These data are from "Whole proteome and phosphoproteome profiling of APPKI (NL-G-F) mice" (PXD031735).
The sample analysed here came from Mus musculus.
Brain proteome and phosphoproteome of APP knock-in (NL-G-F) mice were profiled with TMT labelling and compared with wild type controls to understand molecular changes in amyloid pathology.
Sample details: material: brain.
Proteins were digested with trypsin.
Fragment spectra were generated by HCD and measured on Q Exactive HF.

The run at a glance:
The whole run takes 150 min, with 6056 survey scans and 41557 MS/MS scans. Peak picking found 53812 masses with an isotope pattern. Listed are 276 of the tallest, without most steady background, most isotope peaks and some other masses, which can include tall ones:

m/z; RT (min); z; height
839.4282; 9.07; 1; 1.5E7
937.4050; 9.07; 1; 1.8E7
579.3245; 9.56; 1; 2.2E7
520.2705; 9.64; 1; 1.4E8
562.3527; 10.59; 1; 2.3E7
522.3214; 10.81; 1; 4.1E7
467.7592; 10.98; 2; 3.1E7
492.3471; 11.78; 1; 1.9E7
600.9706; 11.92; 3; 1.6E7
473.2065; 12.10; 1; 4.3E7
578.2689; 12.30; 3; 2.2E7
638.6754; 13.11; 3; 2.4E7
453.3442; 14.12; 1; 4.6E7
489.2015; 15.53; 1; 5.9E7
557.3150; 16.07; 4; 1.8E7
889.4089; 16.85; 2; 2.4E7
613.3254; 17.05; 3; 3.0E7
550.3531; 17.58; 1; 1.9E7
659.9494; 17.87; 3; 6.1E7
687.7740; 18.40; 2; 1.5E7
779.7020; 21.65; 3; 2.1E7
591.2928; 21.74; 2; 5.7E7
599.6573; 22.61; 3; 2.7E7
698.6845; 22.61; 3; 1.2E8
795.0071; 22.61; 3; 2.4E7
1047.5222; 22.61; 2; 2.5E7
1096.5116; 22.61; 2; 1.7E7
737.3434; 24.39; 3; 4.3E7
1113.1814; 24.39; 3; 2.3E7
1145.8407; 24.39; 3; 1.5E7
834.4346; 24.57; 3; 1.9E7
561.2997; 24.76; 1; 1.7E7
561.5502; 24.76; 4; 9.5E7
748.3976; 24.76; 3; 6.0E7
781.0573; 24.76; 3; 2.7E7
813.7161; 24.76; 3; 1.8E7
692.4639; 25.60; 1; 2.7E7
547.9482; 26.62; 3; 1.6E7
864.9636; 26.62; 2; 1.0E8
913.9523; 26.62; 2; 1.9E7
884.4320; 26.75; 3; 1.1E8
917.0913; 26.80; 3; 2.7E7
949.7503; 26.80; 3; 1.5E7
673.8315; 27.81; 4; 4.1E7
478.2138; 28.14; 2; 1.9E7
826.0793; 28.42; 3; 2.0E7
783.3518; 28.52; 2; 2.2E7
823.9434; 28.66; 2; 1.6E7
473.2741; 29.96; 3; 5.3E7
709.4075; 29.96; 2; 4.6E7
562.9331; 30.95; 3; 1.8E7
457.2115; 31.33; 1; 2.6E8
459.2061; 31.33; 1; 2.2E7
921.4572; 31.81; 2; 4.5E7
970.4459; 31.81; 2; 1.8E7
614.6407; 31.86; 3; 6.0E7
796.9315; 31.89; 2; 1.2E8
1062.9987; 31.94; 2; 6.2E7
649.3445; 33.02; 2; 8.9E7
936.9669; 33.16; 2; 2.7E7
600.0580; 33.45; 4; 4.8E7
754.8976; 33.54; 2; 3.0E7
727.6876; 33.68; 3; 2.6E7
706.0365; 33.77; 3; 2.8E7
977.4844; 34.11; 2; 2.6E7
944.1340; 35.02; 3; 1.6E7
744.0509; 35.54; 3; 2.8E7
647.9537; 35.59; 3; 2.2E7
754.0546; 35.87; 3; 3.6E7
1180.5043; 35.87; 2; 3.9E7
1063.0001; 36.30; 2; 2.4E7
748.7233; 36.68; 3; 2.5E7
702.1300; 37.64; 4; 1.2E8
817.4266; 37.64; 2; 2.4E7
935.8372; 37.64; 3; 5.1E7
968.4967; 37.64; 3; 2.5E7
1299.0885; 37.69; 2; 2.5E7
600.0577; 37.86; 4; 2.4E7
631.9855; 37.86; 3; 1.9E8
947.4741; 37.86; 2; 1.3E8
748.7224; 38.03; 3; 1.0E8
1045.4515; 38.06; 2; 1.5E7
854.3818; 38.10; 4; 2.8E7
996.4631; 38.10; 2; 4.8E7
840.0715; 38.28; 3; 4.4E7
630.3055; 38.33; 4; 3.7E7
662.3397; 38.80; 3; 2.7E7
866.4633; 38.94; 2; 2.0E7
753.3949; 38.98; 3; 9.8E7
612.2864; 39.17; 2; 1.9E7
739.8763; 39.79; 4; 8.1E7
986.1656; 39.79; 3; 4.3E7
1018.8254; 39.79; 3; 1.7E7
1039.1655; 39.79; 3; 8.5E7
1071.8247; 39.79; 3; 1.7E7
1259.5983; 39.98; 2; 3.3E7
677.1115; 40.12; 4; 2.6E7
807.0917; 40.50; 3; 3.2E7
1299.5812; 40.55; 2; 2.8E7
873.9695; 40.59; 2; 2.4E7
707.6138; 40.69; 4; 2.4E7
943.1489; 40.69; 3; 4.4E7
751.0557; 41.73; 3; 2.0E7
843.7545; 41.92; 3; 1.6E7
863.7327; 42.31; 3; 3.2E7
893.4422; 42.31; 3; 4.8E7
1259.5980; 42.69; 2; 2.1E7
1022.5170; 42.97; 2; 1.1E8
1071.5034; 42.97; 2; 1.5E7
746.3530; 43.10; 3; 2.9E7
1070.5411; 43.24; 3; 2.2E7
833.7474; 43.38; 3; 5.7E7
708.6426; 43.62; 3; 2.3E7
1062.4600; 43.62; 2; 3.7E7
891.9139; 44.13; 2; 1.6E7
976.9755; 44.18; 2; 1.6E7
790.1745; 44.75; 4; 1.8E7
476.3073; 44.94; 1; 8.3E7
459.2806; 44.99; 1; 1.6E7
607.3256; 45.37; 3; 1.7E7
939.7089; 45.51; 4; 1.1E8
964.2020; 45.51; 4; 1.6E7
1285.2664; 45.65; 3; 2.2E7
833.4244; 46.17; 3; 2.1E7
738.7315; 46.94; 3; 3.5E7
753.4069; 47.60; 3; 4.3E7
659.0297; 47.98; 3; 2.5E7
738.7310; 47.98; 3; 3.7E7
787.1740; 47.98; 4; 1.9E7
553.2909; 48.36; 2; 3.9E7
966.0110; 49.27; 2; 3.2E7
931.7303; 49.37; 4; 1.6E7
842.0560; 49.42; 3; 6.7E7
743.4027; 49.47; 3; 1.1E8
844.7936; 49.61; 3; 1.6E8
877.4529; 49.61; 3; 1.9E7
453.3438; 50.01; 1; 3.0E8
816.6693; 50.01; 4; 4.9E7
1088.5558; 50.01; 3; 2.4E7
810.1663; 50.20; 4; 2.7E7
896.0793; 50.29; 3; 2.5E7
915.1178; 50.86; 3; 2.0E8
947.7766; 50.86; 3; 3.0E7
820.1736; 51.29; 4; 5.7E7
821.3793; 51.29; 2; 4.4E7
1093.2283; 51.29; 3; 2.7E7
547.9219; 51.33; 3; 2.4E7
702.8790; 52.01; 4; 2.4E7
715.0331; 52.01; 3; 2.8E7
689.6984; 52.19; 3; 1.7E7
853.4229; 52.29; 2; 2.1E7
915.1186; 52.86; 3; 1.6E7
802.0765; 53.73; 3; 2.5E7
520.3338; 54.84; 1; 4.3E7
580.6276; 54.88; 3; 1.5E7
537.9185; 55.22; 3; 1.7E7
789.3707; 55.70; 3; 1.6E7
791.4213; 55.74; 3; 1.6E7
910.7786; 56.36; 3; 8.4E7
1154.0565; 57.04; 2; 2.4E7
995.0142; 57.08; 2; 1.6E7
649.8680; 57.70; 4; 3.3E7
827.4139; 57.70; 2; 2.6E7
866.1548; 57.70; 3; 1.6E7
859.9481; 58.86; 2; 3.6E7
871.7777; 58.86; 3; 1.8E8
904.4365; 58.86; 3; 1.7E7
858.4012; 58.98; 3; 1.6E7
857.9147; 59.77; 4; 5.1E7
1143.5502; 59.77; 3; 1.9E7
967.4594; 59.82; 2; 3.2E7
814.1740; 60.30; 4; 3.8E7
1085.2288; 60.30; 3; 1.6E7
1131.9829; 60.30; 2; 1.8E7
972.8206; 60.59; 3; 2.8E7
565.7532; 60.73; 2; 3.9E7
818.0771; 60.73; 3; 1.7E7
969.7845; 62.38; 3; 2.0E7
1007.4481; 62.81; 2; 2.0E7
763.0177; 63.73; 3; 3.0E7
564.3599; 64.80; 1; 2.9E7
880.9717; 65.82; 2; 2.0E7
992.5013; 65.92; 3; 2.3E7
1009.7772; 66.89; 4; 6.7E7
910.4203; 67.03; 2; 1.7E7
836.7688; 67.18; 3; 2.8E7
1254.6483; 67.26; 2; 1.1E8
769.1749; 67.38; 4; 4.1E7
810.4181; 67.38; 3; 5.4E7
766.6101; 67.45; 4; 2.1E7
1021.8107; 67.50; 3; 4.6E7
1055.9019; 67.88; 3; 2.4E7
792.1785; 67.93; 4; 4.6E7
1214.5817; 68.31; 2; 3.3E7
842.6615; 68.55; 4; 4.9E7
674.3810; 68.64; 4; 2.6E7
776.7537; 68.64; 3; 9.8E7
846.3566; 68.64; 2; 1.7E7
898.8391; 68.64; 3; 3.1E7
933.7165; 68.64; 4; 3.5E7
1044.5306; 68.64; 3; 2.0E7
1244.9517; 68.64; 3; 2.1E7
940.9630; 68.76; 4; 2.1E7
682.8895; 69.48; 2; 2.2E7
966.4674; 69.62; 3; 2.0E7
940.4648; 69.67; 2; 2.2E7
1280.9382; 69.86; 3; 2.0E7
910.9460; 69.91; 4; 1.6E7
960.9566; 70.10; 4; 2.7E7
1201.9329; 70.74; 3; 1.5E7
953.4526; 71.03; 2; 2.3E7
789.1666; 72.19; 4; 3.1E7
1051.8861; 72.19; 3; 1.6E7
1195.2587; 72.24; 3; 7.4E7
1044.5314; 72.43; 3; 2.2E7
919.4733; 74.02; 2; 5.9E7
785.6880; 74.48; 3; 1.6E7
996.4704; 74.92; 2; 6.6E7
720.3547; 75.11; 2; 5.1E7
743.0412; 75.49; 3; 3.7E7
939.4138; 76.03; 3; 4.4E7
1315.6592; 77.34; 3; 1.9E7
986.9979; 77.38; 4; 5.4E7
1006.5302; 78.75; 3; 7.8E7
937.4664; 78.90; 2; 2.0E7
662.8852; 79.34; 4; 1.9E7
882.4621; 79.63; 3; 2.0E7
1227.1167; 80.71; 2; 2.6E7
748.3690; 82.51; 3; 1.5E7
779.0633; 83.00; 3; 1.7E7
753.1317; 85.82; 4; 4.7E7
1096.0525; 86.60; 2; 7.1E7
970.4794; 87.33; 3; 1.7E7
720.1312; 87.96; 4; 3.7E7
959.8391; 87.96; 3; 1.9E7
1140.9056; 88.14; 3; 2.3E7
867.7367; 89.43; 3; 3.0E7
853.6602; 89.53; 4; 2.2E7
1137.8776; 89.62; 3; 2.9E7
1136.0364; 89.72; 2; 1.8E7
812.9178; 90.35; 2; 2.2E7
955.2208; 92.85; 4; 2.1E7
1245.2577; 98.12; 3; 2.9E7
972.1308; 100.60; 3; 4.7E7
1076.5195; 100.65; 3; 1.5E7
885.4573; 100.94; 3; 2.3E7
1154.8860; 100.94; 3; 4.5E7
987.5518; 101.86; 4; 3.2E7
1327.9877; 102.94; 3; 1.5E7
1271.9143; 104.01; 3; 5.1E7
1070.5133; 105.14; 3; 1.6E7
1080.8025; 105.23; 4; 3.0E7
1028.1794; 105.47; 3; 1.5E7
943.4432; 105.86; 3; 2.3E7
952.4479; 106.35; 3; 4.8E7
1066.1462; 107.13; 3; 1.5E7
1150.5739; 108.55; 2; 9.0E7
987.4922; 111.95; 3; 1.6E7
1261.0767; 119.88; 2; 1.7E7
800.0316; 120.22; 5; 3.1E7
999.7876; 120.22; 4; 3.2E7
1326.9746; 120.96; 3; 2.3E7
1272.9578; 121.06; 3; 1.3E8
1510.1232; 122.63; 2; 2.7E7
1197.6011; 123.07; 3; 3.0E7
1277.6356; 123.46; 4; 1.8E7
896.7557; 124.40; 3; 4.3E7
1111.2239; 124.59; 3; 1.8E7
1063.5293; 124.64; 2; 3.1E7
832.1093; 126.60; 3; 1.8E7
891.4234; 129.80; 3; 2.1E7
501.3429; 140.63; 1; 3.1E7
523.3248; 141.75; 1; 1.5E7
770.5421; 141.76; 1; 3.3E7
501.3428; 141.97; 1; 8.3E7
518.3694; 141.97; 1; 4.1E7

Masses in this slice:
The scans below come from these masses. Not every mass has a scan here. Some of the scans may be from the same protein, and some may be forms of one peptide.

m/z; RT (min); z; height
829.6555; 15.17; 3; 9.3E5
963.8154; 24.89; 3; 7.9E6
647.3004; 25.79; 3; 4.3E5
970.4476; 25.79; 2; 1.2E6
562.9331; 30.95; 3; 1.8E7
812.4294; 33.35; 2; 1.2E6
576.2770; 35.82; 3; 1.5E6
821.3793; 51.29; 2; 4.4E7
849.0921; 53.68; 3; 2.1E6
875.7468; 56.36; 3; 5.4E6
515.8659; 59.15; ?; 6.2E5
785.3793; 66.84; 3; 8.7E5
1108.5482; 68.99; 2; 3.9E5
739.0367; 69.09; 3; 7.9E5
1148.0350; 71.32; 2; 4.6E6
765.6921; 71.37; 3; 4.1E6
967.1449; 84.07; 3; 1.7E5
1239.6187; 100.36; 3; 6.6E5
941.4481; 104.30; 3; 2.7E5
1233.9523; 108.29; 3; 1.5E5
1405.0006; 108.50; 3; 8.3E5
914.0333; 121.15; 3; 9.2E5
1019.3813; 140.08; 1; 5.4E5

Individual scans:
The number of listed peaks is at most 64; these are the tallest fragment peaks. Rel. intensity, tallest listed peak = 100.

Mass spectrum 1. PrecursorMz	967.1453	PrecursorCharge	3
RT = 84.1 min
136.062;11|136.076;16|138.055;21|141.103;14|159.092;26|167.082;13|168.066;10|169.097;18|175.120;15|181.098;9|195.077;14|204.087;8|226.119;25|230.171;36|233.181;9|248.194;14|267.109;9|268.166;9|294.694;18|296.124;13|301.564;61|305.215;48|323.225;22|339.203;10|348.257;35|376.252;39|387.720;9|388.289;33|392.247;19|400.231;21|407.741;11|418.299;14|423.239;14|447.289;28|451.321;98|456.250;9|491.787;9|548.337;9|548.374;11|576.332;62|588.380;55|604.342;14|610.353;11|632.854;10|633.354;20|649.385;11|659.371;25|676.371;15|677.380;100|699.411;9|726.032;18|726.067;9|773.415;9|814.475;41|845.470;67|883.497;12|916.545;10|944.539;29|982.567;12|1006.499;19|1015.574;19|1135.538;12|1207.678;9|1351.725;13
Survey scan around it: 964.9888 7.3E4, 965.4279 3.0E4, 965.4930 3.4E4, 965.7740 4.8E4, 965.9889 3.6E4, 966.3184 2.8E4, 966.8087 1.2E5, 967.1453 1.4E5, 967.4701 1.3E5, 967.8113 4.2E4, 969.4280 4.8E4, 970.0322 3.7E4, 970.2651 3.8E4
Labelled peaks: 451.32 (y1) | 588.38 (y2) | 294.69 (y2 2+) | 814.48 (y4) | 407.74 (y4 2+) | 376.25 (b1) | 447.29 (b2) | 576.33 (b3) | 677.38 (b4) | 845.47 (b6) | 944.54 (b7) | 1015.57 (b8) | 699.41 (y3-H2O) | 883.50 (y5-H3PO4) | 982.57 (y6-H3PO4) | 491.79 (y6-H3PO4 2+) | 1207.68 (y8-H3PO4) | 604.34 (y8-H3PO4 2+) | 632.85 (y9-H3PO4 2+) | 1351.73 (y10-H3PO4) | 676.37 (y10-H3PO4 2+) | 659.37 (b4-H2O) | 348.26 (a1) | 548.34 (a3) | 649.39 (a4) | 916.55 (a7) | 141.10 (internal PA-CO) | 169.10 (internal PA) | 226.12 (internal PQ) | 267.11 (internal EH) | 268.17 (internal PAV) | 339.20 (internal PAVA) | 159.09 (W immonium) | 305.22 (cleaved tag) | 633.35 (y9-H3PO4 2+ M+1)
Peptide: [+304.2071]-AAETPAVASC[+58.0055]WSGPQVS[+79.9663]PEHK[+304.2071] via the M+1 peak
How sure: 0.90
Alternatives: nothing close
Source protein: Serine/arginine repetitive matrix protein 2 (Srrm2, Q8BTI8)

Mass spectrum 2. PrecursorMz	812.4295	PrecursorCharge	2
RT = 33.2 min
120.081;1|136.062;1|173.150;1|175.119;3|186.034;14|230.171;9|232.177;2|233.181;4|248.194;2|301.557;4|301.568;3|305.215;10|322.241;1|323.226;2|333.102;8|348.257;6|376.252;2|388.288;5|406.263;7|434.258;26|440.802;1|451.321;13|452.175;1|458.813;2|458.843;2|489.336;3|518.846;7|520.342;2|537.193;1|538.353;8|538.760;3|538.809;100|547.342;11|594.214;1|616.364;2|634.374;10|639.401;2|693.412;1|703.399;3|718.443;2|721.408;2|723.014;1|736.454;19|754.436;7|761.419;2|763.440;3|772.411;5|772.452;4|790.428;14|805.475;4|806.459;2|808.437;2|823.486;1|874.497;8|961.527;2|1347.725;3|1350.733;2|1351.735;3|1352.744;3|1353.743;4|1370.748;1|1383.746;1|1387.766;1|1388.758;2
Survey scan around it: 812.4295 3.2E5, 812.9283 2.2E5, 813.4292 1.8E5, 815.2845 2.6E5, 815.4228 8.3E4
Labelled peaks: 451.32 (y1) | 538.35 (y2) | 639.40 (y3) | 736.45 (y4) | 434.26 (b1) | 547.34 (b2) | 634.37 (b3) | 721.41 (b4) | 520.34 (y2-H2O) | 718.44 (y4-H2O) | 805.48 (y5-H3PO4) | 616.36 (b3-H2O) | 703.40 (b4-H2O) | 790.43 (b5-H3PO4) | 406.26 (a1) | 693.41 (a4) | 763.44 (prec-H3PO4 2+) | 305.22 (cleaved tag)
Peptide: [TMTpro]-EISSS[Phospho]PTSK[TMTpro]
How sure: 0.75
Alternatives: [TMTpro]-EISS[Phospho]SPTSK[TMTpro] (0.25)
Positional isomers that this scan does not fully resolve.
Source protein: Serine/arginine repetitive matrix protein 2 (Srrm2, Q8BTI8)

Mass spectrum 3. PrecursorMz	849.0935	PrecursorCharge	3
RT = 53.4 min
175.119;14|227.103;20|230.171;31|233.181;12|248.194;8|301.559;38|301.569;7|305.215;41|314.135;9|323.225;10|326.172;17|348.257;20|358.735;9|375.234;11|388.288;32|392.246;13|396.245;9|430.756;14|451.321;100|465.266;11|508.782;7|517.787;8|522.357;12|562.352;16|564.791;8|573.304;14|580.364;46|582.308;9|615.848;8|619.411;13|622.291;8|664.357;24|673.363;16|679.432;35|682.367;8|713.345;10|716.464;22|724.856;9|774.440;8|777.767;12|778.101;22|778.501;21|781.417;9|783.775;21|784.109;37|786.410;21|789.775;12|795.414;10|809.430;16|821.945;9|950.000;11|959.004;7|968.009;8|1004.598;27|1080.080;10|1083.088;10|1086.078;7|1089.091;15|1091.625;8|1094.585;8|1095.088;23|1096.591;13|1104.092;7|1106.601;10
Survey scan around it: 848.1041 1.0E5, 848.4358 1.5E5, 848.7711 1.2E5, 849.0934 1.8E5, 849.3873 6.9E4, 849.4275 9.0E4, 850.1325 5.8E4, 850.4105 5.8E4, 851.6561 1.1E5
Labelled peaks: 451.32 (y1) | 580.36 (y2) | 679.43 (y3) | 778.50 (y4) | 1004.60 (y6) | 392.25 (b1) | 396.25 (b4 2+) | 562.35 (y2-H2O) | 430.76 (b5-H3PO4 2+) | 517.79 (b7-H3PO4 2+) | 582.31 (b8-H3PO4 2+) | 622.29 (b8-H2O 2+) | 326.17 (internal PEV) | 305.22 (cleaved tag)
Peptide: [TMTpro]-SSRRS[Phospho]SSELS[Phospho]PEVVEK[TMTpro]
How sure: 0.70
Alternatives: [TMTpro]-SSRRSSS[Phospho]ELS[Phospho]PEVVEK[TMTpro] (0.10); [TMTpro]-SS[Phospho]RRSSSELS[Phospho]PEVVEK[TMTpro] (0.05)
Positional isomers that this scan does not fully resolve.
Source protein: Serine/arginine repetitive matrix protein 2 (Srrm2, Q8BTI8)

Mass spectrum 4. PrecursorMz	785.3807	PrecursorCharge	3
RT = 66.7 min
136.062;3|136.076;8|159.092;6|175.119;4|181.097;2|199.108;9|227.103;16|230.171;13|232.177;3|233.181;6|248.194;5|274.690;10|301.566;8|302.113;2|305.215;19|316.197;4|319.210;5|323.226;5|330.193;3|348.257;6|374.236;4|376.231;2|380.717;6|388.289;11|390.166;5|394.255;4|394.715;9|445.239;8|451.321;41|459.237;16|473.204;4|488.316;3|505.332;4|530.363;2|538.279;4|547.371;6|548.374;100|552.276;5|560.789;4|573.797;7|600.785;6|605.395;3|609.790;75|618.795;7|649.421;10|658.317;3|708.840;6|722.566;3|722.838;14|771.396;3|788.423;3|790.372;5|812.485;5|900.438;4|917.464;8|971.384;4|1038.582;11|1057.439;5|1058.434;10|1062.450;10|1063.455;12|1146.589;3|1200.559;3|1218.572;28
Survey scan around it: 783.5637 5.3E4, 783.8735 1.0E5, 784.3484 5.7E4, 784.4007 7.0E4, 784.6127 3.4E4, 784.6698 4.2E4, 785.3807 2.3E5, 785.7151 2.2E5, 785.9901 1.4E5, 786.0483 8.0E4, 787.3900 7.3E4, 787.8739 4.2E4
Labelled peaks: 451.32 (y1) | 548.37 (y2) | 274.69 (y2 2+) | 649.42 (y3) | 812.49 (y4) | 1038.58 (y6) | 530.36 (y2-H2O) | 330.19 (b3-H3PO4 2+) | 788.42 (b4-H3PO4) | 394.72 (b4-H3PO4 2+) | 917.46 (b5-H3PO4) | 459.24 (b5-H3PO4 2+) | 552.28 (b6-H3PO4 2+) | 1218.57 (b7-H3PO4) | 609.79 (b7-H3PO4 2+) | 658.32 (b8-H3PO4 2+) | 722.84 (b9-H3PO4 2+) | 181.10 (internal TP-H2O) | 199.11 (internal TP) | 227.10 (internal PE) | 302.11 (internal WD) | 390.17 (internal PEY) | 136.08 (Y immonium) | 159.09 (W immonium) | 305.22 (cleaved tag)
Peptide: [TMTpro]-S[Phospho]REEEWDPEYTPK[TMTpro]
How sure: 0.95
Alternatives: nothing close
Source protein: Thyroid hormone receptor-associated protein 3 (Thrap3, Q569Z6)

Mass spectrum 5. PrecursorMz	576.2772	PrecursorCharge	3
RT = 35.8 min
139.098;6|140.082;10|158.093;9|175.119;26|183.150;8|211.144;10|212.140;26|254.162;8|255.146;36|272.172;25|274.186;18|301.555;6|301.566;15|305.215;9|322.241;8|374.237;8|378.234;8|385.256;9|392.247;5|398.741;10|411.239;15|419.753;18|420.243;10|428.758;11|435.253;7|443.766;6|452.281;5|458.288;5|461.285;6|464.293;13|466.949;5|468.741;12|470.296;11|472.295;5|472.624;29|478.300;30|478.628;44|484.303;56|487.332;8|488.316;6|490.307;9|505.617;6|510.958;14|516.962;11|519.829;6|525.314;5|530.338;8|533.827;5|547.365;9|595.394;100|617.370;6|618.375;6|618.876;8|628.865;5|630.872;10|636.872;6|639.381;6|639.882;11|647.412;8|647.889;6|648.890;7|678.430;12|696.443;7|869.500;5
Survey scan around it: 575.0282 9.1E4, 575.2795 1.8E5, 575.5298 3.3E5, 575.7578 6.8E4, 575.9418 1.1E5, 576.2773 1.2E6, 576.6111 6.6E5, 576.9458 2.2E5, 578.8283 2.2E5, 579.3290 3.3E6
Labelled peaks: 175.12 (y1) | 272.17 (y2) | 385.26 (y3) | 595.39 (y5) | 158.09 (y1-NH3) | 254.16 (y2-H2O) | 255.15 (y2-NH3) | 678.43 (y6-H3PO4) | 530.34 (b2-H3PO4) | 305.22 (cleaved tag)
Peptide: [TMTpro]-S[Phospho]RS[Phospho]RT[Phospho]PLLPR
How sure: 0.65
Alternatives: something unlisted (0.35)
Source protein: Serine/arginine repetitive matrix protein 2 (Srrm2, Q8BTI8), if the peptide is right

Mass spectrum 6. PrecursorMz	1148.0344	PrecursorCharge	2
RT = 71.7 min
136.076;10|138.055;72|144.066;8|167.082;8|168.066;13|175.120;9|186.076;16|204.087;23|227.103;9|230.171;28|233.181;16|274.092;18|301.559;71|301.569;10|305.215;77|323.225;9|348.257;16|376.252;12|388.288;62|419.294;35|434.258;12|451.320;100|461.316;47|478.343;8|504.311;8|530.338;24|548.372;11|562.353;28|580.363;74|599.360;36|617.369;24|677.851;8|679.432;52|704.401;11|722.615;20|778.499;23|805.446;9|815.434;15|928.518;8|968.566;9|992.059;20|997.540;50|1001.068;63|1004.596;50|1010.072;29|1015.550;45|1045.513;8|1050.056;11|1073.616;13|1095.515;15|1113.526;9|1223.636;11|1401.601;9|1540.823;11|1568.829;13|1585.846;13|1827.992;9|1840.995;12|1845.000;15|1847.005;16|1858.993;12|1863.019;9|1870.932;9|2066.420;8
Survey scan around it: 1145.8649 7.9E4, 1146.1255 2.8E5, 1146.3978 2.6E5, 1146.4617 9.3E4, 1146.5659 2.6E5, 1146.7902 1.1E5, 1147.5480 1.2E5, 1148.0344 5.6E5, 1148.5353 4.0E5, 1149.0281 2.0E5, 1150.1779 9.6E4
Labelled peaks: 451.32 (y1) | 580.36 (y2) | 679.43 (y3) | 778.50 (y4) | 1004.60 (y6) | 461.32 (b1) | 562.35 (y2-H2O) | 1073.62 (y7-H3PO4) | 530.34 (b2-H3PO4) | 617.37 (b3-H3PO4) | 305.22 (cleaved tag)
Peptide: [TMTpro]-RS[Phospho]SS[Phospho]ELS[Phospho]PEVVEK[TMTpro]
How sure: 0.40
Alternatives: [TMTpro]-RSS[Phospho]S[Phospho]ELS[Phospho]PEVVEK[TMTpro] (0.35); something unlisted (0.25)
Positional isomers that this scan does not fully resolve.
Source protein: Serine/arginine repetitive matrix protein 2 (Srrm2, Q8BTI8), if the peptide is right

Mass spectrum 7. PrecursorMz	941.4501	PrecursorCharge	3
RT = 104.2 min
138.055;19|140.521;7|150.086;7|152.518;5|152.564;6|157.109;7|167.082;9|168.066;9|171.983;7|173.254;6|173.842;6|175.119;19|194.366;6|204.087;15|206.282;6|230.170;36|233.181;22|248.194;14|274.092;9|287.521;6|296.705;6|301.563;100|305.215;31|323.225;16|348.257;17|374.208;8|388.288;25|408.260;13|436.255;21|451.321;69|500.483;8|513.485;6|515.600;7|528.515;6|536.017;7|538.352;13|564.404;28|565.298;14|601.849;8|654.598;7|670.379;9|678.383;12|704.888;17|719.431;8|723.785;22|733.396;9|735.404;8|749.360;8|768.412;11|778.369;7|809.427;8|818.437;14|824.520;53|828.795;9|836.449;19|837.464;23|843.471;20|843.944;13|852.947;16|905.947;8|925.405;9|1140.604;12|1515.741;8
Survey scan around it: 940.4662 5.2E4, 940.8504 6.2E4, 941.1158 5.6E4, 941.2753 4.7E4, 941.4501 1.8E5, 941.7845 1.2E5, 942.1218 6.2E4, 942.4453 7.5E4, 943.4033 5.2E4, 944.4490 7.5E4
Labelled peaks: 451.32 (y1) | 564.40 (y2) | 824.52 (y4) | 436.26 (b1) | 565.30 (b2) | 678.38 (b3) | 735.40 (b4) | 836.45 (b5) | 601.85 (b8 2+) | 670.38 (b9 2+) | 818.44 (b5-H2O) | 704.89 (b10-H3PO4 2+) | 733.40 (b11-H3PO4 2+) | 408.26 (a1) | 374.21 (internal PYL) | 305.22 (cleaved tag)
Peptide: [TMTpro]-MELGTPLRHS[Phospho]GS[Phospho]TS[Phospho]PYLK[TMTpro]
How sure: 0.50
Alternatives: [TMTpro]-MELGTPLRHS[Phospho]GST[Phospho]S[Phospho]PYLK[TMTpro] (0.40)
Positional isomers that this scan does not fully resolve.
Source protein: Serine/arginine repetitive matrix protein 2 (Srrm2, Q8BTI8)

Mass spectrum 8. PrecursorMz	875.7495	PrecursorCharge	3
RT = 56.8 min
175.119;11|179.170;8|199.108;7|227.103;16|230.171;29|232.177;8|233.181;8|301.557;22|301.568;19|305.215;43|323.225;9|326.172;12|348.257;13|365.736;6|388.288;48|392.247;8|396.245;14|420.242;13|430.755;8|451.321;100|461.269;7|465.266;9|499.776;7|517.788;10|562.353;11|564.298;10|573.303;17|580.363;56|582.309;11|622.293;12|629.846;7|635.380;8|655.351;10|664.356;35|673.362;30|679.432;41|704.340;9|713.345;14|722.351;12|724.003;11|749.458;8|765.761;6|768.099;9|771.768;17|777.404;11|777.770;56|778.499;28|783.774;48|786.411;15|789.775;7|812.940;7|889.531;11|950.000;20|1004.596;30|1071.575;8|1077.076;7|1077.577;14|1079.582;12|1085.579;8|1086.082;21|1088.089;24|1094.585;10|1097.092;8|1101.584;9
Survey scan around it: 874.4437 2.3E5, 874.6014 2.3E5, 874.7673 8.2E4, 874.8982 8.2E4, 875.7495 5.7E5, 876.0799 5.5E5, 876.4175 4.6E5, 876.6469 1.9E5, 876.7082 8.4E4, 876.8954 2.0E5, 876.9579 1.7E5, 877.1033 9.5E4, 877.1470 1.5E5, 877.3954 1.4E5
Labelled peaks: 451.32 (y1) | 580.36 (y2) | 679.43 (y3) | 778.50 (y4) | 1004.60 (y6) | 392.25 (b1) | 635.38 (b3) | 396.25 (b4 2+) | 562.35 (y2-H2O) | 889.53 (y5-H2O) | 461.27 (b2-H2O) | 430.76 (b5-H3PO4 2+) | 622.29 (b8-H3PO4 2+) | 326.17 (internal PEV) | 305.22 (cleaved tag)
Peptide: [TMTpro]-SSRRS[Phospho]S[Phospho]SELS[Phospho]PEVVEK[TMTpro]
How sure: 0.40
Alternatives: [TMTpro]-SSRRS[Phospho]SS[Phospho]ELS[Phospho]PEVVEK[TMTpro] (0.40); [TMTpro]-SSRRSS[Phospho]S[Phospho]ELS[Phospho]PEVVEK[TMTpro] (0.05)
Positional isomers that this scan does not fully resolve.
Source protein: Serine/arginine repetitive matrix protein 2 (Srrm2, Q8BTI8)

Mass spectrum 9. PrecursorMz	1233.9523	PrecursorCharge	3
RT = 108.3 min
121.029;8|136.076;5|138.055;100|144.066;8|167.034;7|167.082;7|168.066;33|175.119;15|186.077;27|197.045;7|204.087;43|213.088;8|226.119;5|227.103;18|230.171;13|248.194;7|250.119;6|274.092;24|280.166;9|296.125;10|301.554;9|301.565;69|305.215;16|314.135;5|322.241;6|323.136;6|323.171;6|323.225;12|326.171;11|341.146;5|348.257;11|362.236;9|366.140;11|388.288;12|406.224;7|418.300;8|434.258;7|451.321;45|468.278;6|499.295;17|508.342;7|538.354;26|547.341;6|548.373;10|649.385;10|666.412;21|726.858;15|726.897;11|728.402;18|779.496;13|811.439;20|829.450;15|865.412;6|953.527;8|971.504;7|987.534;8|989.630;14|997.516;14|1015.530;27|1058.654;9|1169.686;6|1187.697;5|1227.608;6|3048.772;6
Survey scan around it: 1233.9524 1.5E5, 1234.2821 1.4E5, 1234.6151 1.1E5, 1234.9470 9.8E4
Labelled peaks: 451.32 (y1) | 538.35 (y2) | 666.41 (y3) | 779.50 (y4) | 989.63 (y6) | 362.24 (b1) | 499.30 (b2) | 728.40 (b4) | 829.45 (b5) | 1015.53 (b6) | 1227.61 (b8) | 649.39 (y3-NH3) | 1058.65 (y7-H3PO4) | 1187.70 (y8-H3PO4) | 811.44 (b5-H2O) | 406.22 (b5-H2O 2+) | 997.52 (b6-H2O) | 987.53 (a6) | 296.13 (internal PDT-H2O) | 314.14 (internal PDT) | 326.17 (internal PEV) | 305.22 (cleaved tag)
Peptide: [TMTpro]-GHTQTWPDTSSPEVMQTQVES[Phospho]PLLQSK[TMTpro]
How sure: 0.90
Alternatives: [TMTpro]-GHTQTWPDTSS[Phospho]PEVMQTQVESPLLQSK[TMTpro] (0.05)
Positional isomers that this scan does not fully resolve.
Source protein: Serine/arginine repetitive matrix protein 2 (Srrm2, Q8BTI8)

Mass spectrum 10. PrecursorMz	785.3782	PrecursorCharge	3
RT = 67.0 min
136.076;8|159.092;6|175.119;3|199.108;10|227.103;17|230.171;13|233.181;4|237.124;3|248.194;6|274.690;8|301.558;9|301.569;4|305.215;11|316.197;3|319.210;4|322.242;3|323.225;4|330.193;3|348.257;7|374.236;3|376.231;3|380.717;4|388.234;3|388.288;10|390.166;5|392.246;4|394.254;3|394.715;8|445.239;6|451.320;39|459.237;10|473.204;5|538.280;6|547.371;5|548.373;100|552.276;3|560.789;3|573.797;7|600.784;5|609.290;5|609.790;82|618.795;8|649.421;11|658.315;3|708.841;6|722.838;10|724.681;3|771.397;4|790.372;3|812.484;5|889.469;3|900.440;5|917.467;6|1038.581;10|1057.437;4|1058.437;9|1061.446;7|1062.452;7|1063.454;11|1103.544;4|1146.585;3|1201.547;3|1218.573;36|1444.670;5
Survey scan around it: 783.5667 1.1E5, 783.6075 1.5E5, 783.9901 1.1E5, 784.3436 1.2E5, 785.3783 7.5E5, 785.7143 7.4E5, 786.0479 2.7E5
The same precursor as scan 4 and at about the same time. Shared peaks include scan 4's y1, y2, y2 2+, y3, y4 and y6.
Labelled peaks: 451.32 (y1) | 548.37 (y2) | 274.69 (y2 2+) | 649.42 (y3) | 812.48 (y4) | 1038.58 (y6) | 330.19 (b3-H3PO4 2+) | 394.72 (b4-H3PO4 2+) | 917.47 (b5-H3PO4) | 459.24 (b5-H3PO4 2+) | 1103.54 (b6-H3PO4) | 552.28 (b6-H3PO4 2+) | 1218.57 (b7-H3PO4) | 609.79 (b7-H3PO4 2+) | 658.32 (b8-H3PO4 2+) | 1444.67 (b9-H3PO4) | 722.84 (b9-H3PO4 2+) | 199.11 (internal TP) | 227.10 (internal PE) | 390.17 (internal PEY) | 136.08 (Y immonium) | 159.09 (W immonium) | 305.22 (cleaved tag)
Peptide: [TMTpro]-S[Phospho]REEEWDPEYTPK[TMTpro]
How sure: 0.99
Alternatives: nothing close
Source protein: Thyroid hormone receptor-associated protein 3 (Thrap3, Q569Z6)

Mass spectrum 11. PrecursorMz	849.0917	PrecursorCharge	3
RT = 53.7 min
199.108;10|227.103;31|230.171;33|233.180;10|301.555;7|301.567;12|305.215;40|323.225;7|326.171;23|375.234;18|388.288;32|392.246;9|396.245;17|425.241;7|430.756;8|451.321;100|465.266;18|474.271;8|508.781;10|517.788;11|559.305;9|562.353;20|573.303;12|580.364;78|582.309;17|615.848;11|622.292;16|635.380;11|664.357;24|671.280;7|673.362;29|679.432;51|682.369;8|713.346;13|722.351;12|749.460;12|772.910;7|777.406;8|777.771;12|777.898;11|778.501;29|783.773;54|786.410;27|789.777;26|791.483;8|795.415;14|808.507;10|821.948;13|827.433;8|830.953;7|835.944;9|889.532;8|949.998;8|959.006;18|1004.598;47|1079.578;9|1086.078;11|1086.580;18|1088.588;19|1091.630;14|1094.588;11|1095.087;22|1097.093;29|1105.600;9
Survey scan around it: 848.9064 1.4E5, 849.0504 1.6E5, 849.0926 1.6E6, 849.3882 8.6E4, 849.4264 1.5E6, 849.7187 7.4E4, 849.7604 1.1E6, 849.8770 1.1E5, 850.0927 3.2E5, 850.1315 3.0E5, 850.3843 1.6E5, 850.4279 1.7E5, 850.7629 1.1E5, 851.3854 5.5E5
Labelled peaks: 451.32 (y1) | 580.36 (y2) | 679.43 (y3) | 778.50 (y4) | 1004.60 (y6) | 392.25 (b1) | 635.38 (b3) | 791.48 (b4) | 396.25 (b4 2+) | 562.35 (y2-H2O) | 889.53 (y5-H2O) | 430.76 (b5-H3PO4 2+) | 474.27 (b6-H3PO4 2+) | 517.79 (b7-H3PO4 2+) | 582.31 (b8-H3PO4 2+) | 622.29 (b8-H2O 2+) | 722.35 (b10-H3PO4 2+) | 326.17 (internal PEV) | 425.24 (internal PEVV) | 305.22 (cleaved tag)
Peptide: [TMTpro]-SSRRS[Phospho]SSELS[Phospho]PEVVEK[TMTpro]
How sure: 0.75
Alternatives: [TMTpro]-SSRRS[Phospho]SS[Phospho]ELSPEVVEK[TMTpro] (0.10); [TMTpro]-SSRRSS[Phospho]SELS[Phospho]PEVVEK[TMTpro] (0.05)
Positional isomers that this scan does not fully resolve.
Source protein: Serine/arginine repetitive matrix protein 2 (Srrm2, Q8BTI8)

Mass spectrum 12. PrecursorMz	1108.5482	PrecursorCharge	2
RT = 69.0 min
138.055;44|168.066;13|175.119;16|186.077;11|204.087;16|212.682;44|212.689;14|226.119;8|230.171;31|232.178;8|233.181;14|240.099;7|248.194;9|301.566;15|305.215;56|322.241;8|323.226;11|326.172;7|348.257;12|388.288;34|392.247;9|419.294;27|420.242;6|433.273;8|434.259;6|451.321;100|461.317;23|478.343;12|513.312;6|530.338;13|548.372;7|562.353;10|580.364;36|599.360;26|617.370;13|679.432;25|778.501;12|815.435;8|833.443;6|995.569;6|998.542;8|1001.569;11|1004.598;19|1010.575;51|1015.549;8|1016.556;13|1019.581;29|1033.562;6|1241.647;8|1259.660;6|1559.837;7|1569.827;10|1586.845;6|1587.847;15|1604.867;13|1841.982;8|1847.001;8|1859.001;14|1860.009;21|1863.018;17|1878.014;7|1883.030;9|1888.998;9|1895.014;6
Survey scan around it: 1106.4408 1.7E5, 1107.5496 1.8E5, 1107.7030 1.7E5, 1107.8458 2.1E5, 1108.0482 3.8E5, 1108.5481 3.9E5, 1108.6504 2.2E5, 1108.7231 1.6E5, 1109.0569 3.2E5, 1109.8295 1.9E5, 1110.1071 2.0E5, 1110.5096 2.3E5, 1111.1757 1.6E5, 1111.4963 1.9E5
Labelled peaks: 451.32 (y1) | 580.36 (y2) | 679.43 (y3) | 778.50 (y4) | 1004.60 (y6) | 461.32 (b1) | 562.35 (y2-H2O) | 530.34 (b2-H3PO4) | 617.37 (b3-H3PO4) | 833.44 (b5-H3PO4) | 326.17 (internal PEV) | 305.22 (cleaved tag)
Peptide: [TMTpro]-RS[Phospho]SSELS[Phospho]PEVVEK[TMTpro] via the M+1 peak
How sure: 0.45
Alternatives: [TMTpro]-RSS[Phospho]SELS[Phospho]PEVVEK[TMTpro] via the M+1 peak (0.30); [TMTpro]-RSSS[Phospho]ELS[Phospho]PEVVEK[TMTpro] via the M+1 peak (0.15)
Positional isomers that this scan does not fully resolve.
Source protein: Serine/arginine repetitive matrix protein 2 (Srrm2, Q8BTI8)

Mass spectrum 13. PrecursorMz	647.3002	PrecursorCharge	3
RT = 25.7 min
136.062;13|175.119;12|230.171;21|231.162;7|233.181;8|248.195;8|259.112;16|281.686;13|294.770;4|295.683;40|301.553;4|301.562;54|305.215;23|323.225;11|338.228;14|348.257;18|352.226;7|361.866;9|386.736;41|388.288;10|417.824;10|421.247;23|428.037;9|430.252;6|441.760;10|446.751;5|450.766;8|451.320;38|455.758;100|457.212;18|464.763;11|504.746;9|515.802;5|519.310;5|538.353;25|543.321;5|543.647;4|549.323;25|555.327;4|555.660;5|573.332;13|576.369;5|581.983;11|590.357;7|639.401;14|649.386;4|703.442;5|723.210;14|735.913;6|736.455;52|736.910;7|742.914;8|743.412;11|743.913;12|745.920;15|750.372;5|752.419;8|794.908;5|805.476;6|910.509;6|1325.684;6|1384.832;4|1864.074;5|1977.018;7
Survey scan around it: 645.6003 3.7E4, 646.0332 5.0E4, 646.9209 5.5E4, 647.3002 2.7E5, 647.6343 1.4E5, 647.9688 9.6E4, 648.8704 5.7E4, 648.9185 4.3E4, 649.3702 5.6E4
Labelled peaks: 451.32 (y1) | 538.35 (y2) | 639.40 (y3) | 736.46 (y4) | 231.16 (b1 2+) | 590.36 (b2) | 295.68 (b2 2+) | 703.44 (b3) | 352.23 (b3 2+) | 805.48 (y5-H3PO4) | 573.33 (b2-NH3) | 386.74 (b4-H3PO4 2+) | 305.22 (cleaved tag)
Peptide: [TMTpro]-REIS[Phospho]S[Phospho]S[Phospho]PTSK[TMTpro]
How sure: 0.99
Alternatives: nothing close
Source protein: Serine/arginine repetitive matrix protein 2 (Srrm2, Q8BTI8)

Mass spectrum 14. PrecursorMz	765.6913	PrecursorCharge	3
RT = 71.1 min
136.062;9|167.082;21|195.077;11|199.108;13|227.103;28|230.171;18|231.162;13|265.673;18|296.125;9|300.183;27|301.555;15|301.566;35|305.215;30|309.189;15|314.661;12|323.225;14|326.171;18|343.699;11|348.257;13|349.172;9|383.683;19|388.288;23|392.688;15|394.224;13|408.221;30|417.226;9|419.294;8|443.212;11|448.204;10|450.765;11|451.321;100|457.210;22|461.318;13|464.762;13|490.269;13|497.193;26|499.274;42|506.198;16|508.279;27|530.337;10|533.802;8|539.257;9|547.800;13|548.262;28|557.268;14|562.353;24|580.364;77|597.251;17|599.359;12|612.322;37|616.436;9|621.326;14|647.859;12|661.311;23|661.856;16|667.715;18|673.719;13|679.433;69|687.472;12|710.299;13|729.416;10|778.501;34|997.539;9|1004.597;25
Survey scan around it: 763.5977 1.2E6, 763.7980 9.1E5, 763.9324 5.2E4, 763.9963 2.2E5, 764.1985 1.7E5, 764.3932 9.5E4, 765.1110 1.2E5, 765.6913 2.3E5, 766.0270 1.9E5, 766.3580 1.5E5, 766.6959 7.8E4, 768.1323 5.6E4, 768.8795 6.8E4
Labelled peaks: 451.32 (y1) | 580.36 (y2) | 679.43 (y3) | 778.50 (y4) | 1004.60 (y6) | 461.32 (b1) | 231.16 (b1 2+) | 314.66 (b2 2+) | 506.20 (b5 2+) | 562.35 (y2-H2O) | 530.34 (b2-H3PO4) | 265.67 (b2-H3PO4 2+) | 349.17 (b3-H3PO4 2+) | 392.69 (b4-H3PO4 2+) | 457.21 (b5-H3PO4 2+) | 497.19 (b5-H2O 2+) | 597.25 (b7-H3PO4 2+) | 710.30 (b9-H3PO4 2+) | 326.17 (internal PEV) | 305.22 (cleaved tag)
Peptide: [TMTpro]-RS[Phospho]S[Phospho]SELS[Phospho]PEVVEK[TMTpro]
How sure: 0.50
Alternatives: [TMTpro]-RS[Phospho]SS[Phospho]ELS[Phospho]PEVVEK[TMTpro] (0.45)
Positional isomers that this scan does not fully resolve.
Source protein: Serine/arginine repetitive matrix protein 2 (Srrm2, Q8BTI8)

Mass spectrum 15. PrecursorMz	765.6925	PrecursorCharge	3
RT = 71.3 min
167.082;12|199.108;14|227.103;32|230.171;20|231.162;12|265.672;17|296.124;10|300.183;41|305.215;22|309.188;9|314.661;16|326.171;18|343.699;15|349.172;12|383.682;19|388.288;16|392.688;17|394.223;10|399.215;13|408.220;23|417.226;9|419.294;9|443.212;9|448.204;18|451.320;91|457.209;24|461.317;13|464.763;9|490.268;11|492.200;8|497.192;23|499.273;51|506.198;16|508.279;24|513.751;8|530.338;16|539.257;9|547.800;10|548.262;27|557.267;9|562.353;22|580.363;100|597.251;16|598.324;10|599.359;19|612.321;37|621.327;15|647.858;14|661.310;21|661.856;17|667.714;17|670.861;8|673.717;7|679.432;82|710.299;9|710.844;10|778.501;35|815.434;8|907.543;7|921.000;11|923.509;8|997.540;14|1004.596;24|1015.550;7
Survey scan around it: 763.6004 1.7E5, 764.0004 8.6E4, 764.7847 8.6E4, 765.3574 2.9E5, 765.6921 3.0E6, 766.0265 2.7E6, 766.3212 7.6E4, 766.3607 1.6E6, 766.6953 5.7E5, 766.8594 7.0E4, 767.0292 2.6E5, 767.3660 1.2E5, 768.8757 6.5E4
Labelled peaks: 451.32 (y1) | 580.36 (y2) | 679.43 (y3) | 778.50 (y4) | 907.54 (y5) | 1004.60 (y6) | 461.32 (b1) | 231.16 (b1 2+) | 314.66 (b2 2+) | 506.20 (b5 2+) | 562.35 (y2-H2O) | 530.34 (b2-H3PO4) | 265.67 (b2-H3PO4 2+) | 309.19 (b3-H3PO4 2+) | 349.17 (b3-H2O 2+) | 392.69 (b4-H3PO4 2+) | 457.21 (b5-H3PO4 2+) | 497.19 (b5-H2O 2+) | 513.75 (b6-H3PO4 2+) | 597.25 (b7-H3PO4 2+) | 710.30 (b9-H3PO4 2+) | 199.11 (internal PE-CO) | 227.10 (internal PE) | 326.17 (internal PEV) | 305.22 (cleaved tag)
Peptide: [TMTpro]-RS[Phospho]SS[Phospho]ELS[Phospho]PEVVEK[TMTpro]
How sure: 0.55
Alternatives: [TMTpro]-RS[Phospho]S[Phospho]SELS[Phospho]PEVVEK[TMTpro] (0.45)
Positional isomers that this scan does not fully resolve.
Source protein: Serine/arginine repetitive matrix protein 2 (Srrm2, Q8BTI8)

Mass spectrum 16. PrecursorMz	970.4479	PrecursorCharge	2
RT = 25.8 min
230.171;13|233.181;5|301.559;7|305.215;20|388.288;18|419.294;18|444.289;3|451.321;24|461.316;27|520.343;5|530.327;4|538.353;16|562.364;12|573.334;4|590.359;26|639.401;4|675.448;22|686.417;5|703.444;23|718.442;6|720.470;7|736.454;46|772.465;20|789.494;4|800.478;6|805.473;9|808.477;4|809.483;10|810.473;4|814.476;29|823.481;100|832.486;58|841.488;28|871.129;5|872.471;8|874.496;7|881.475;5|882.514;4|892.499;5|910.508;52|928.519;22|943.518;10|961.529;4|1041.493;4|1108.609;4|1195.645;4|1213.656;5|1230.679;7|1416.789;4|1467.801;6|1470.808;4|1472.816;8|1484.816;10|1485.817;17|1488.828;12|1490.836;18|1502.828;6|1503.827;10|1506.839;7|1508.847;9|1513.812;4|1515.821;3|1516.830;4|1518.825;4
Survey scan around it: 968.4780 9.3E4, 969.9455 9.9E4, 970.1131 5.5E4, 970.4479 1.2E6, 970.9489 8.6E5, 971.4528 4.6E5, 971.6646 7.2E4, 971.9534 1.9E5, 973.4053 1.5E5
The same neutral mass as scan 13, at another charge and at about the same time. The peaks in common include scan 13's b2, b3, y1, y2, y3 and y4.
Labelled peaks: 451.32 (y1) | 538.35 (y2) | 639.40 (y3) | 736.45 (y4) | 461.32 (b1) | 590.36 (b2) | 703.44 (b3) | 520.34 (y2-H2O) | 718.44 (y4-H2O) | 805.47 (y5-H3PO4) | 573.33 (b2-NH3) | 686.42 (b3-NH3) | 772.47 (b4-H3PO4) | 562.36 (a2) | 675.45 (a3) | 305.22 (cleaved tag)
Peptide: [TMTpro]-REIS[Phospho]S[Phospho]S[Phospho]PTSK[TMTpro]
How sure: 0.99
Alternatives: nothing close
Source protein: Serine/arginine repetitive matrix protein 2 (Srrm2, Q8BTI8)

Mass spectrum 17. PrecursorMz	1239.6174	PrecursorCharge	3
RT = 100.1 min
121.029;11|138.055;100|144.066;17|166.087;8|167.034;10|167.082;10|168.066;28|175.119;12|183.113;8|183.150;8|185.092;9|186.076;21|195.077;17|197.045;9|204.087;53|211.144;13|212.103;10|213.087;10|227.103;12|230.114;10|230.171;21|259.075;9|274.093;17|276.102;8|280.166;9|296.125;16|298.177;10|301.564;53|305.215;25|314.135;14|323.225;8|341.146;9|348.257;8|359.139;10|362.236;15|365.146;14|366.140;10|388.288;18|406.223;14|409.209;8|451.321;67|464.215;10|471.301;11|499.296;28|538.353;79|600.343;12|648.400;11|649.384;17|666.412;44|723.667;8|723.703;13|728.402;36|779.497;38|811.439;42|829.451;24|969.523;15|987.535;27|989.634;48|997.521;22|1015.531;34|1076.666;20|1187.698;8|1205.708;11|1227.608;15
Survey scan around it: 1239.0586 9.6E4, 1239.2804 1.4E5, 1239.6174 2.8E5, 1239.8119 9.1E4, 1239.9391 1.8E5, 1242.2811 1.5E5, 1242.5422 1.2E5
Labelled peaks: 451.32 (y1) | 538.35 (y2) | 666.41 (y3) | 779.50 (y4) | 989.63 (y6) | 1076.67 (y7) | 1205.71 (y8) | 362.24 (b1) | 499.30 (b2) | 600.34 (b3) | 728.40 (b4) | 829.45 (b5) | 1015.53 (b6) | 1227.61 (b8) | 648.40 (y3-H2O) | 649.38 (y3-NH3) | 1187.70 (y8-H2O) | 811.44 (b5-H2O) | 406.22 (b5-H2O 2+) | 997.52 (b6-H2O) | 471.30 (a2) | 987.54 (a6) | 167.08 (internal SP-H2O) | 183.15 (internal PL-CO) | 185.09 (internal SP) | 211.14 (internal PL) | 212.10 (internal TQ-H2O) | 213.09 (internal PD) | 227.10 (internal PE) | 230.11 (internal TQ) | 276.10 (internal M[Oxidation]Q) | 280.17 (internal SPL-H2O) | 296.13 (internal PDT-H2O) | 298.18 (internal SPL) | 314.14 (internal PDT) | 305.22 (cleaved tag)
Peptide: [TMTpro]-GHTQTWPDTSS[Phospho]PEVM[Oxidation]QTQVESPLLQSK[TMTpro] via the M+1 peak
How sure: 0.65
Alternatives: [TMTpro]-GHTQTWPDTS[Phospho]SPEVM[Oxidation]QTQVESPLLQSK[TMTpro] via the M+1 peak (0.15); [TMTpro]-GHTQTWPDTSSPEVM[Oxidation]QT[Phospho]QVESPLLQSK[TMTpro] via the M+1 peak (0.10); [TMTpro]-GHTQTWPDT[Phospho]SSPEVM[Oxidation]QTQVESPLLQSK[TMTpro] via the M+1 peak (0.10)
Positional isomers that this scan does not fully resolve.
Source protein: Serine/arginine repetitive matrix protein 2 (Srrm2, Q8BTI8)

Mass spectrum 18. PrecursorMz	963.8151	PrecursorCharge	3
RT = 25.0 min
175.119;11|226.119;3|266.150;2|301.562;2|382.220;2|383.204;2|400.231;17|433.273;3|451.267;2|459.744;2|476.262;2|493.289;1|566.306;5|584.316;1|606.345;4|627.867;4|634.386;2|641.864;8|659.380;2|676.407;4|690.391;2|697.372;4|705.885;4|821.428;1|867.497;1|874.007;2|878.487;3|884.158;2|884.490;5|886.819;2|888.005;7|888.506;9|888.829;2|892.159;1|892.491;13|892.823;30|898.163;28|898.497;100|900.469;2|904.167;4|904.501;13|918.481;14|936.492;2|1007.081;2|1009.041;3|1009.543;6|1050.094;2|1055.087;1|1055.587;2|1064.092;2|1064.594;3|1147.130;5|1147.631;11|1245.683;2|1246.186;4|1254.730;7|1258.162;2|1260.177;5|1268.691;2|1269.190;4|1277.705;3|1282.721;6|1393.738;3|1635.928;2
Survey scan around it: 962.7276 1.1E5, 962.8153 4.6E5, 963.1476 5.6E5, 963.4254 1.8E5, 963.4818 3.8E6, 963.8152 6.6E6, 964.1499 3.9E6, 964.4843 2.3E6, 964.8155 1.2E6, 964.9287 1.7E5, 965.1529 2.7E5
Labelled peaks: nothing assigned
Peptide: none found

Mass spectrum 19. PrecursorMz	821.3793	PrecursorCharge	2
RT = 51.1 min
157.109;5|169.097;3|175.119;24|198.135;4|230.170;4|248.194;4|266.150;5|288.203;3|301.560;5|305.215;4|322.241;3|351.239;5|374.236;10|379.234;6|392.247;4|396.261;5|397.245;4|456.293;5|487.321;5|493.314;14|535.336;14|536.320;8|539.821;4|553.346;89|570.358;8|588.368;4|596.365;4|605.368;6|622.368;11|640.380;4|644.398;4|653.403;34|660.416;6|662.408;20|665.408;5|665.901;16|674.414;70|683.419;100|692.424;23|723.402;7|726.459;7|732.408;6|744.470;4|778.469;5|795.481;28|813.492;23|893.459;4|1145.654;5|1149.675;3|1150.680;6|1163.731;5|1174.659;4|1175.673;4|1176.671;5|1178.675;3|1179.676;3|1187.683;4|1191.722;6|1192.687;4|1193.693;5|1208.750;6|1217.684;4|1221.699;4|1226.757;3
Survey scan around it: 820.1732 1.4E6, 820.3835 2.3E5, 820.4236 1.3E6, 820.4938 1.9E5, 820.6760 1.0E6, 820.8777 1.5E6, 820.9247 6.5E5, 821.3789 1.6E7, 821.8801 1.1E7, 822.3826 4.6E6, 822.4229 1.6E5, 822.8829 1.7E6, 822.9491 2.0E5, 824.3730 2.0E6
Labelled peaks: 175.12 (y1) | 288.20 (y2) | 456.29 (y4) | 553.35 (y5) | 157.11 (y1-H2O) | 536.32 (y5-NH3) | 622.37 (y6-H3PO4) | 778.47 (y7-H3PO4) | 487.32 (b2-H3PO4) | 266.15 (internal PPA) | 379.23 (internal PPAI) | 305.22 (cleaved tag)
Peptide: [TMTpro]-S[Phospho]LT[Phospho]RS[Phospho]PPAIR
How sure: 0.80
Alternatives: something unlisted (0.20)
Source protein: Serine/arginine repetitive matrix protein 2 (Srrm2, Q8BTI8), if the peptide is right

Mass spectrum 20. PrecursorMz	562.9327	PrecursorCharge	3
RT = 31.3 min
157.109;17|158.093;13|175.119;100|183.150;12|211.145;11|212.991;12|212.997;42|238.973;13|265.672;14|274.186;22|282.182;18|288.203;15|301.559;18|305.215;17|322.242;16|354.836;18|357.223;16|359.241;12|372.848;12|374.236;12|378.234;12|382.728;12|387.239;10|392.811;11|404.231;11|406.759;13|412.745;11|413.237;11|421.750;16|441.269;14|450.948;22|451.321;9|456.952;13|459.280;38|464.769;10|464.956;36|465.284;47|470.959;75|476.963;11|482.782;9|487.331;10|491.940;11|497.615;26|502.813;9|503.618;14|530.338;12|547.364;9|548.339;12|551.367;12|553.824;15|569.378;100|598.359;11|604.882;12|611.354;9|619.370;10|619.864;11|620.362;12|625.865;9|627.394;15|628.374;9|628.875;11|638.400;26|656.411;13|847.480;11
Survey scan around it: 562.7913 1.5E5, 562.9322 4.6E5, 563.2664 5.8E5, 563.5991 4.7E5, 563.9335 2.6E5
Labelled peaks: nothing assigned
Peptide: unknown

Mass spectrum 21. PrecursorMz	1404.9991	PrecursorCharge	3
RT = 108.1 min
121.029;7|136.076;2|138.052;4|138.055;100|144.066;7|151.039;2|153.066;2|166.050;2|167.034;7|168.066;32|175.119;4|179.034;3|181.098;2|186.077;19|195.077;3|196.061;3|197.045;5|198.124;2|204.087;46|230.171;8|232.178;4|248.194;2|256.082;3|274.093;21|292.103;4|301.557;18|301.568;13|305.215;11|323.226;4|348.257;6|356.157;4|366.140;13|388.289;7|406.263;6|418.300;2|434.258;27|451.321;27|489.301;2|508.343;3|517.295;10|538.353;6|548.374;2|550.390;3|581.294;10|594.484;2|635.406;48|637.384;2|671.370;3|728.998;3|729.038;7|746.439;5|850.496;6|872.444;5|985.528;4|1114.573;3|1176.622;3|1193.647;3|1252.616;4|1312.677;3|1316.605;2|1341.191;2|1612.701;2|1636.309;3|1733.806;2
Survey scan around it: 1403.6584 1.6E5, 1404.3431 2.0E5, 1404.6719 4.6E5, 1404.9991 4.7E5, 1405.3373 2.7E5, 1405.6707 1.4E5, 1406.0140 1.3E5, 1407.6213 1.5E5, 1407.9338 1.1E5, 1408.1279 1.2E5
Labelled peaks: 451.32 (y1) | 538.35 (y2) | 635.41 (y3) | 850.50 (y5) | 1193.65 (y8) | 434.26 (b1) | 581.29 (b2) | 746.44 (y4-NH3) | 1176.62 (y8-NH3) | 517.30 (b2-CH4SO) | 671.37 (b4-CH4SO) | 406.26 (a1) | 305.22 (cleaved tag)
Peptide: [TMTpro]-EM[Oxidation]PGS[Phospho]NIESS[Phospho]PEVEERPAVLSALDQSQSQPSK[TMTpro] via the M+2 peak
How sure: 0.35
Alternatives: [TMTpro]-EM[Oxidation]PGS[Phospho]NIESSPEVEERPAVLS[Phospho]ALDQSQSQPSK[TMTpro] via the M+2 peak (0.15); [TMTpro]-EM[Oxidation]PGSNIESS[Phospho]PEVEERPAVLS[Phospho]ALDQSQSQPSK[TMTpro] via the M+2 peak (0.15); [TMTpro]-EM[Oxidation]PGS[Phospho]NIES[Phospho]SPEVEERPAVLSALDQSQSQPSK[TMTpro] via the M+2 peak (0.10); something unlisted (0.25)
Positional isomers that this scan does not fully resolve.
Source protein: Serine/arginine repetitive matrix protein 2 (Srrm2, Q8BTI8), if the peptide is right

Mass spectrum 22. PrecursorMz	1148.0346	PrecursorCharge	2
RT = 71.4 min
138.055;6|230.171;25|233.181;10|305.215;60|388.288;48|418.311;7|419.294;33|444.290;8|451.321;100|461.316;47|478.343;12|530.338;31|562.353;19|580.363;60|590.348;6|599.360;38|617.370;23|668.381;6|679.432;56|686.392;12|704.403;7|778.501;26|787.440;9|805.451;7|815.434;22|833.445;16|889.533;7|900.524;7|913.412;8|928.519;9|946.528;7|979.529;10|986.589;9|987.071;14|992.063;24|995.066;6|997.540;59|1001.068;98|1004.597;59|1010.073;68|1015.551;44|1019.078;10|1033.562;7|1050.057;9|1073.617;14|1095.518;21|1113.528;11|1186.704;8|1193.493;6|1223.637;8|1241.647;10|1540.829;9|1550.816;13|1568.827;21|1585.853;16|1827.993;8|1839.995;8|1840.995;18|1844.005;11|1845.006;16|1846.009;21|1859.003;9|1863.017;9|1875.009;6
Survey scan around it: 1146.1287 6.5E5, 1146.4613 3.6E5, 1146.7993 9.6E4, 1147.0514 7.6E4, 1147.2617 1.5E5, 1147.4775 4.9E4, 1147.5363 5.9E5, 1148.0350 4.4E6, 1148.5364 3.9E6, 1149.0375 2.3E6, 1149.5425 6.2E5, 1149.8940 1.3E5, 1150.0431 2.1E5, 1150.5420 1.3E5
Labelled peaks: 451.32 (y1) | 580.36 (y2) | 679.43 (y3) | 778.50 (y4) | 1004.60 (y6) | 461.32 (b1) | 562.35 (y2-H2O) | 889.53 (y5-H2O) | 986.59 (y6-H2O) | 1073.62 (y7-H3PO4) | 1186.70 (y8-H3PO4) | 530.34 (b2-H2O) | 617.37 (b3-H3PO4) | 913.41 (b5-H3PO4) | 1193.49 (b7-H3PO4) | 305.22 (cleaved tag)
Peptide: [TMTpro]-RSS[Phospho]S[Phospho]ELS[Phospho]PEVVEK[TMTpro]
How sure: 0.50
Alternatives: [TMTpro]-RS[Phospho]SS[Phospho]ELS[Phospho]PEVVEK[TMTpro] (0.45)
Positional isomers that this scan does not fully resolve.
Source protein: Serine/arginine repetitive matrix protein 2 (Srrm2, Q8BTI8)

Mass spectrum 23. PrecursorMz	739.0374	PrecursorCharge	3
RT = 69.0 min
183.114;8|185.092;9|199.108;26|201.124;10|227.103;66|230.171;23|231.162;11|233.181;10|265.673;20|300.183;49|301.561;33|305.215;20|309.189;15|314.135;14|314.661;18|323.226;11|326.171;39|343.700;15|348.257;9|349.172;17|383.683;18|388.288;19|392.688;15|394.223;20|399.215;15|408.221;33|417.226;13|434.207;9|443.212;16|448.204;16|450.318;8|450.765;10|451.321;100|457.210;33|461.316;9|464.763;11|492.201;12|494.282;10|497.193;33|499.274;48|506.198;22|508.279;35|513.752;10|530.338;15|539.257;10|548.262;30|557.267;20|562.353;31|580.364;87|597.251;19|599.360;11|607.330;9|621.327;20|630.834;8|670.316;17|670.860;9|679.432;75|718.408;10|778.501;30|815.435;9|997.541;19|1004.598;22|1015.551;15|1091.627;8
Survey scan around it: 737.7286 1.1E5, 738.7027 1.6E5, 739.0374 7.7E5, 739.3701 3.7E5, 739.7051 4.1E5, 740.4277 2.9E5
Labelled peaks: 451.32 (y1) | 580.36 (y2) | 679.43 (y3) | 778.50 (y4) | 1004.60 (y6) | 1091.63 (y7) | 461.32 (b1) | 231.16 (b1 2+) | 314.66 (b2 2+) | 506.20 (b5 2+) | 562.35 (y2-H2O) | 530.34 (b2-H3PO4) | 265.67 (b2-H3PO4 2+) | 349.17 (b3-H3PO4 2+) | 392.69 (b4-H3PO4 2+) | 457.21 (b5-H3PO4 2+) | 497.19 (b5-H2O 2+) | 513.75 (b6-H3PO4 2+) | 557.27 (b7-H3PO4 2+) | 597.25 (b7-H2O 2+) | 670.32 (b9-H3PO4 2+) | 183.11 (internal LS-H2O) | 185.09 (internal SP) | 199.11 (internal PE-CO) | 201.12 (internal LS) | 227.10 (internal PE) | 314.14 (internal SPE) | 326.17 (internal PEV) | 305.22 (cleaved tag)
Peptide: [TMTpro]-RS[Phospho]S[Phospho]SELSPEVVEK[TMTpro]
How sure: 0.50
Alternatives: [TMTpro]-RS[Phospho]SS[Phospho]ELSPEVVEK[TMTpro] (0.50)
Positional isomers that this scan does not fully resolve.
Source protein: Serine/arginine repetitive matrix protein 2 (Srrm2, Q8BTI8)

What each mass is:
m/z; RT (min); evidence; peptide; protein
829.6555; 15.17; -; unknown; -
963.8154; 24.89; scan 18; unknown; -
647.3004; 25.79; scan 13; [TMTpro]-REIS[Phospho]S[Phospho]S[Phospho]PTSK[TMTpro]; Srrm2
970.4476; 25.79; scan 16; [TMTpro]-REIS[Phospho]S[Phospho]S[Phospho]PTSK[TMTpro]; Srrm2
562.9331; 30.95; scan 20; unknown; -
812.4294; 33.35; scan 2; [TMTpro]-EISSS[Phospho]PTSK[TMTpro] (site uncertain); Srrm2
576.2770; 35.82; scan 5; [TMTpro]-S[Phospho]RS[Phospho]RT[Phospho]PLLPR (uncertain); Srrm2, if the peptide is right
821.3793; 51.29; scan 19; [TMTpro]-S[Phospho]LT[Phospho]RS[Phospho]PPAIR (uncertain); Srrm2, if the peptide is right
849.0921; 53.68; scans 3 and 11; [TMTpro]-SSRRS[Phospho]SSELS[Phospho]PEVVEK[TMTpro] (site uncertain); Srrm2
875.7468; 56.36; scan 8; [TMTpro]-SSRRS[Phospho]S[Phospho]SELS[Phospho]PEVVEK[TMTpro] (site uncertain); Srrm2
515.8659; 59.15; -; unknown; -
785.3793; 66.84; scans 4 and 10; [TMTpro]-S[Phospho]REEEWDPEYTPK[TMTpro]; Thrap3
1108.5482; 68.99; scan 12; [TMTpro]-RS[Phospho]SSELS[Phospho]PEVVEK[TMTpro] via the M+1 peak (site uncertain); Srrm2
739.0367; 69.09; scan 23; [TMTpro]-RS[Phospho]S[Phospho]SELSPEVVEK[TMTpro] (site uncertain); Srrm2
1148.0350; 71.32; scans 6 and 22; [TMTpro]-RSS[Phospho]S[Phospho]ELS[Phospho]PEVVEK[TMTpro] (site uncertain); Srrm2
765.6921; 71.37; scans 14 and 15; [TMTpro]-RS[Phospho]SS[Phospho]ELS[Phospho]PEVVEK[TMTpro] (site uncertain); Srrm2
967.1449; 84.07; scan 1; [+304.2071]-AAETPAVASC[+58.0055]WSGPQVS[+79.9663]PEHK[+304.2071] via the M+1 peak; Srrm2
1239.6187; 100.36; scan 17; [TMTpro]-GHTQTWPDTSS[Phospho]PEVM[Oxidation]QTQVESPLLQSK[TMTpro] via the M+1 peak (site uncertain); Srrm2
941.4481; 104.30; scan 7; [TMTpro]-MELGTPLRHS[Phospho]GS[Phospho]TS[Phospho]PYLK[TMTpro] (site uncertain); Srrm2
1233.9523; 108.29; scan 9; [TMTpro]-GHTQTWPDTSSPEVMQTQVES[Phospho]PLLQSK[TMTpro] (site uncertain); Srrm2
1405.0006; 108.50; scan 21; [TMTpro]-EM[Oxidation]PGS[Phospho]NIESS[Phospho]PEVEERPAVLSALDQSQSQPSK[TMTpro] via the M+2 peak (only a guess); Srrm2, if the peptide is right
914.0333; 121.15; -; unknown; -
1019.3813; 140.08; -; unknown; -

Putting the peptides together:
- Scans 1, 2, 3, 7, 8, 9, 11, 12, 13, 14, 15, 16, 17, 22 and 23: 7 peptides of Serine/arginine repetitive matrix protein 2 (Srrm2, Q8BTI8). These scans cover residues 449-458, 951-968, 1028-1054, 1253-1273 and 1334-1349 of its 2703 residues. Scans 5, 6, 19 and 21 may belong here too.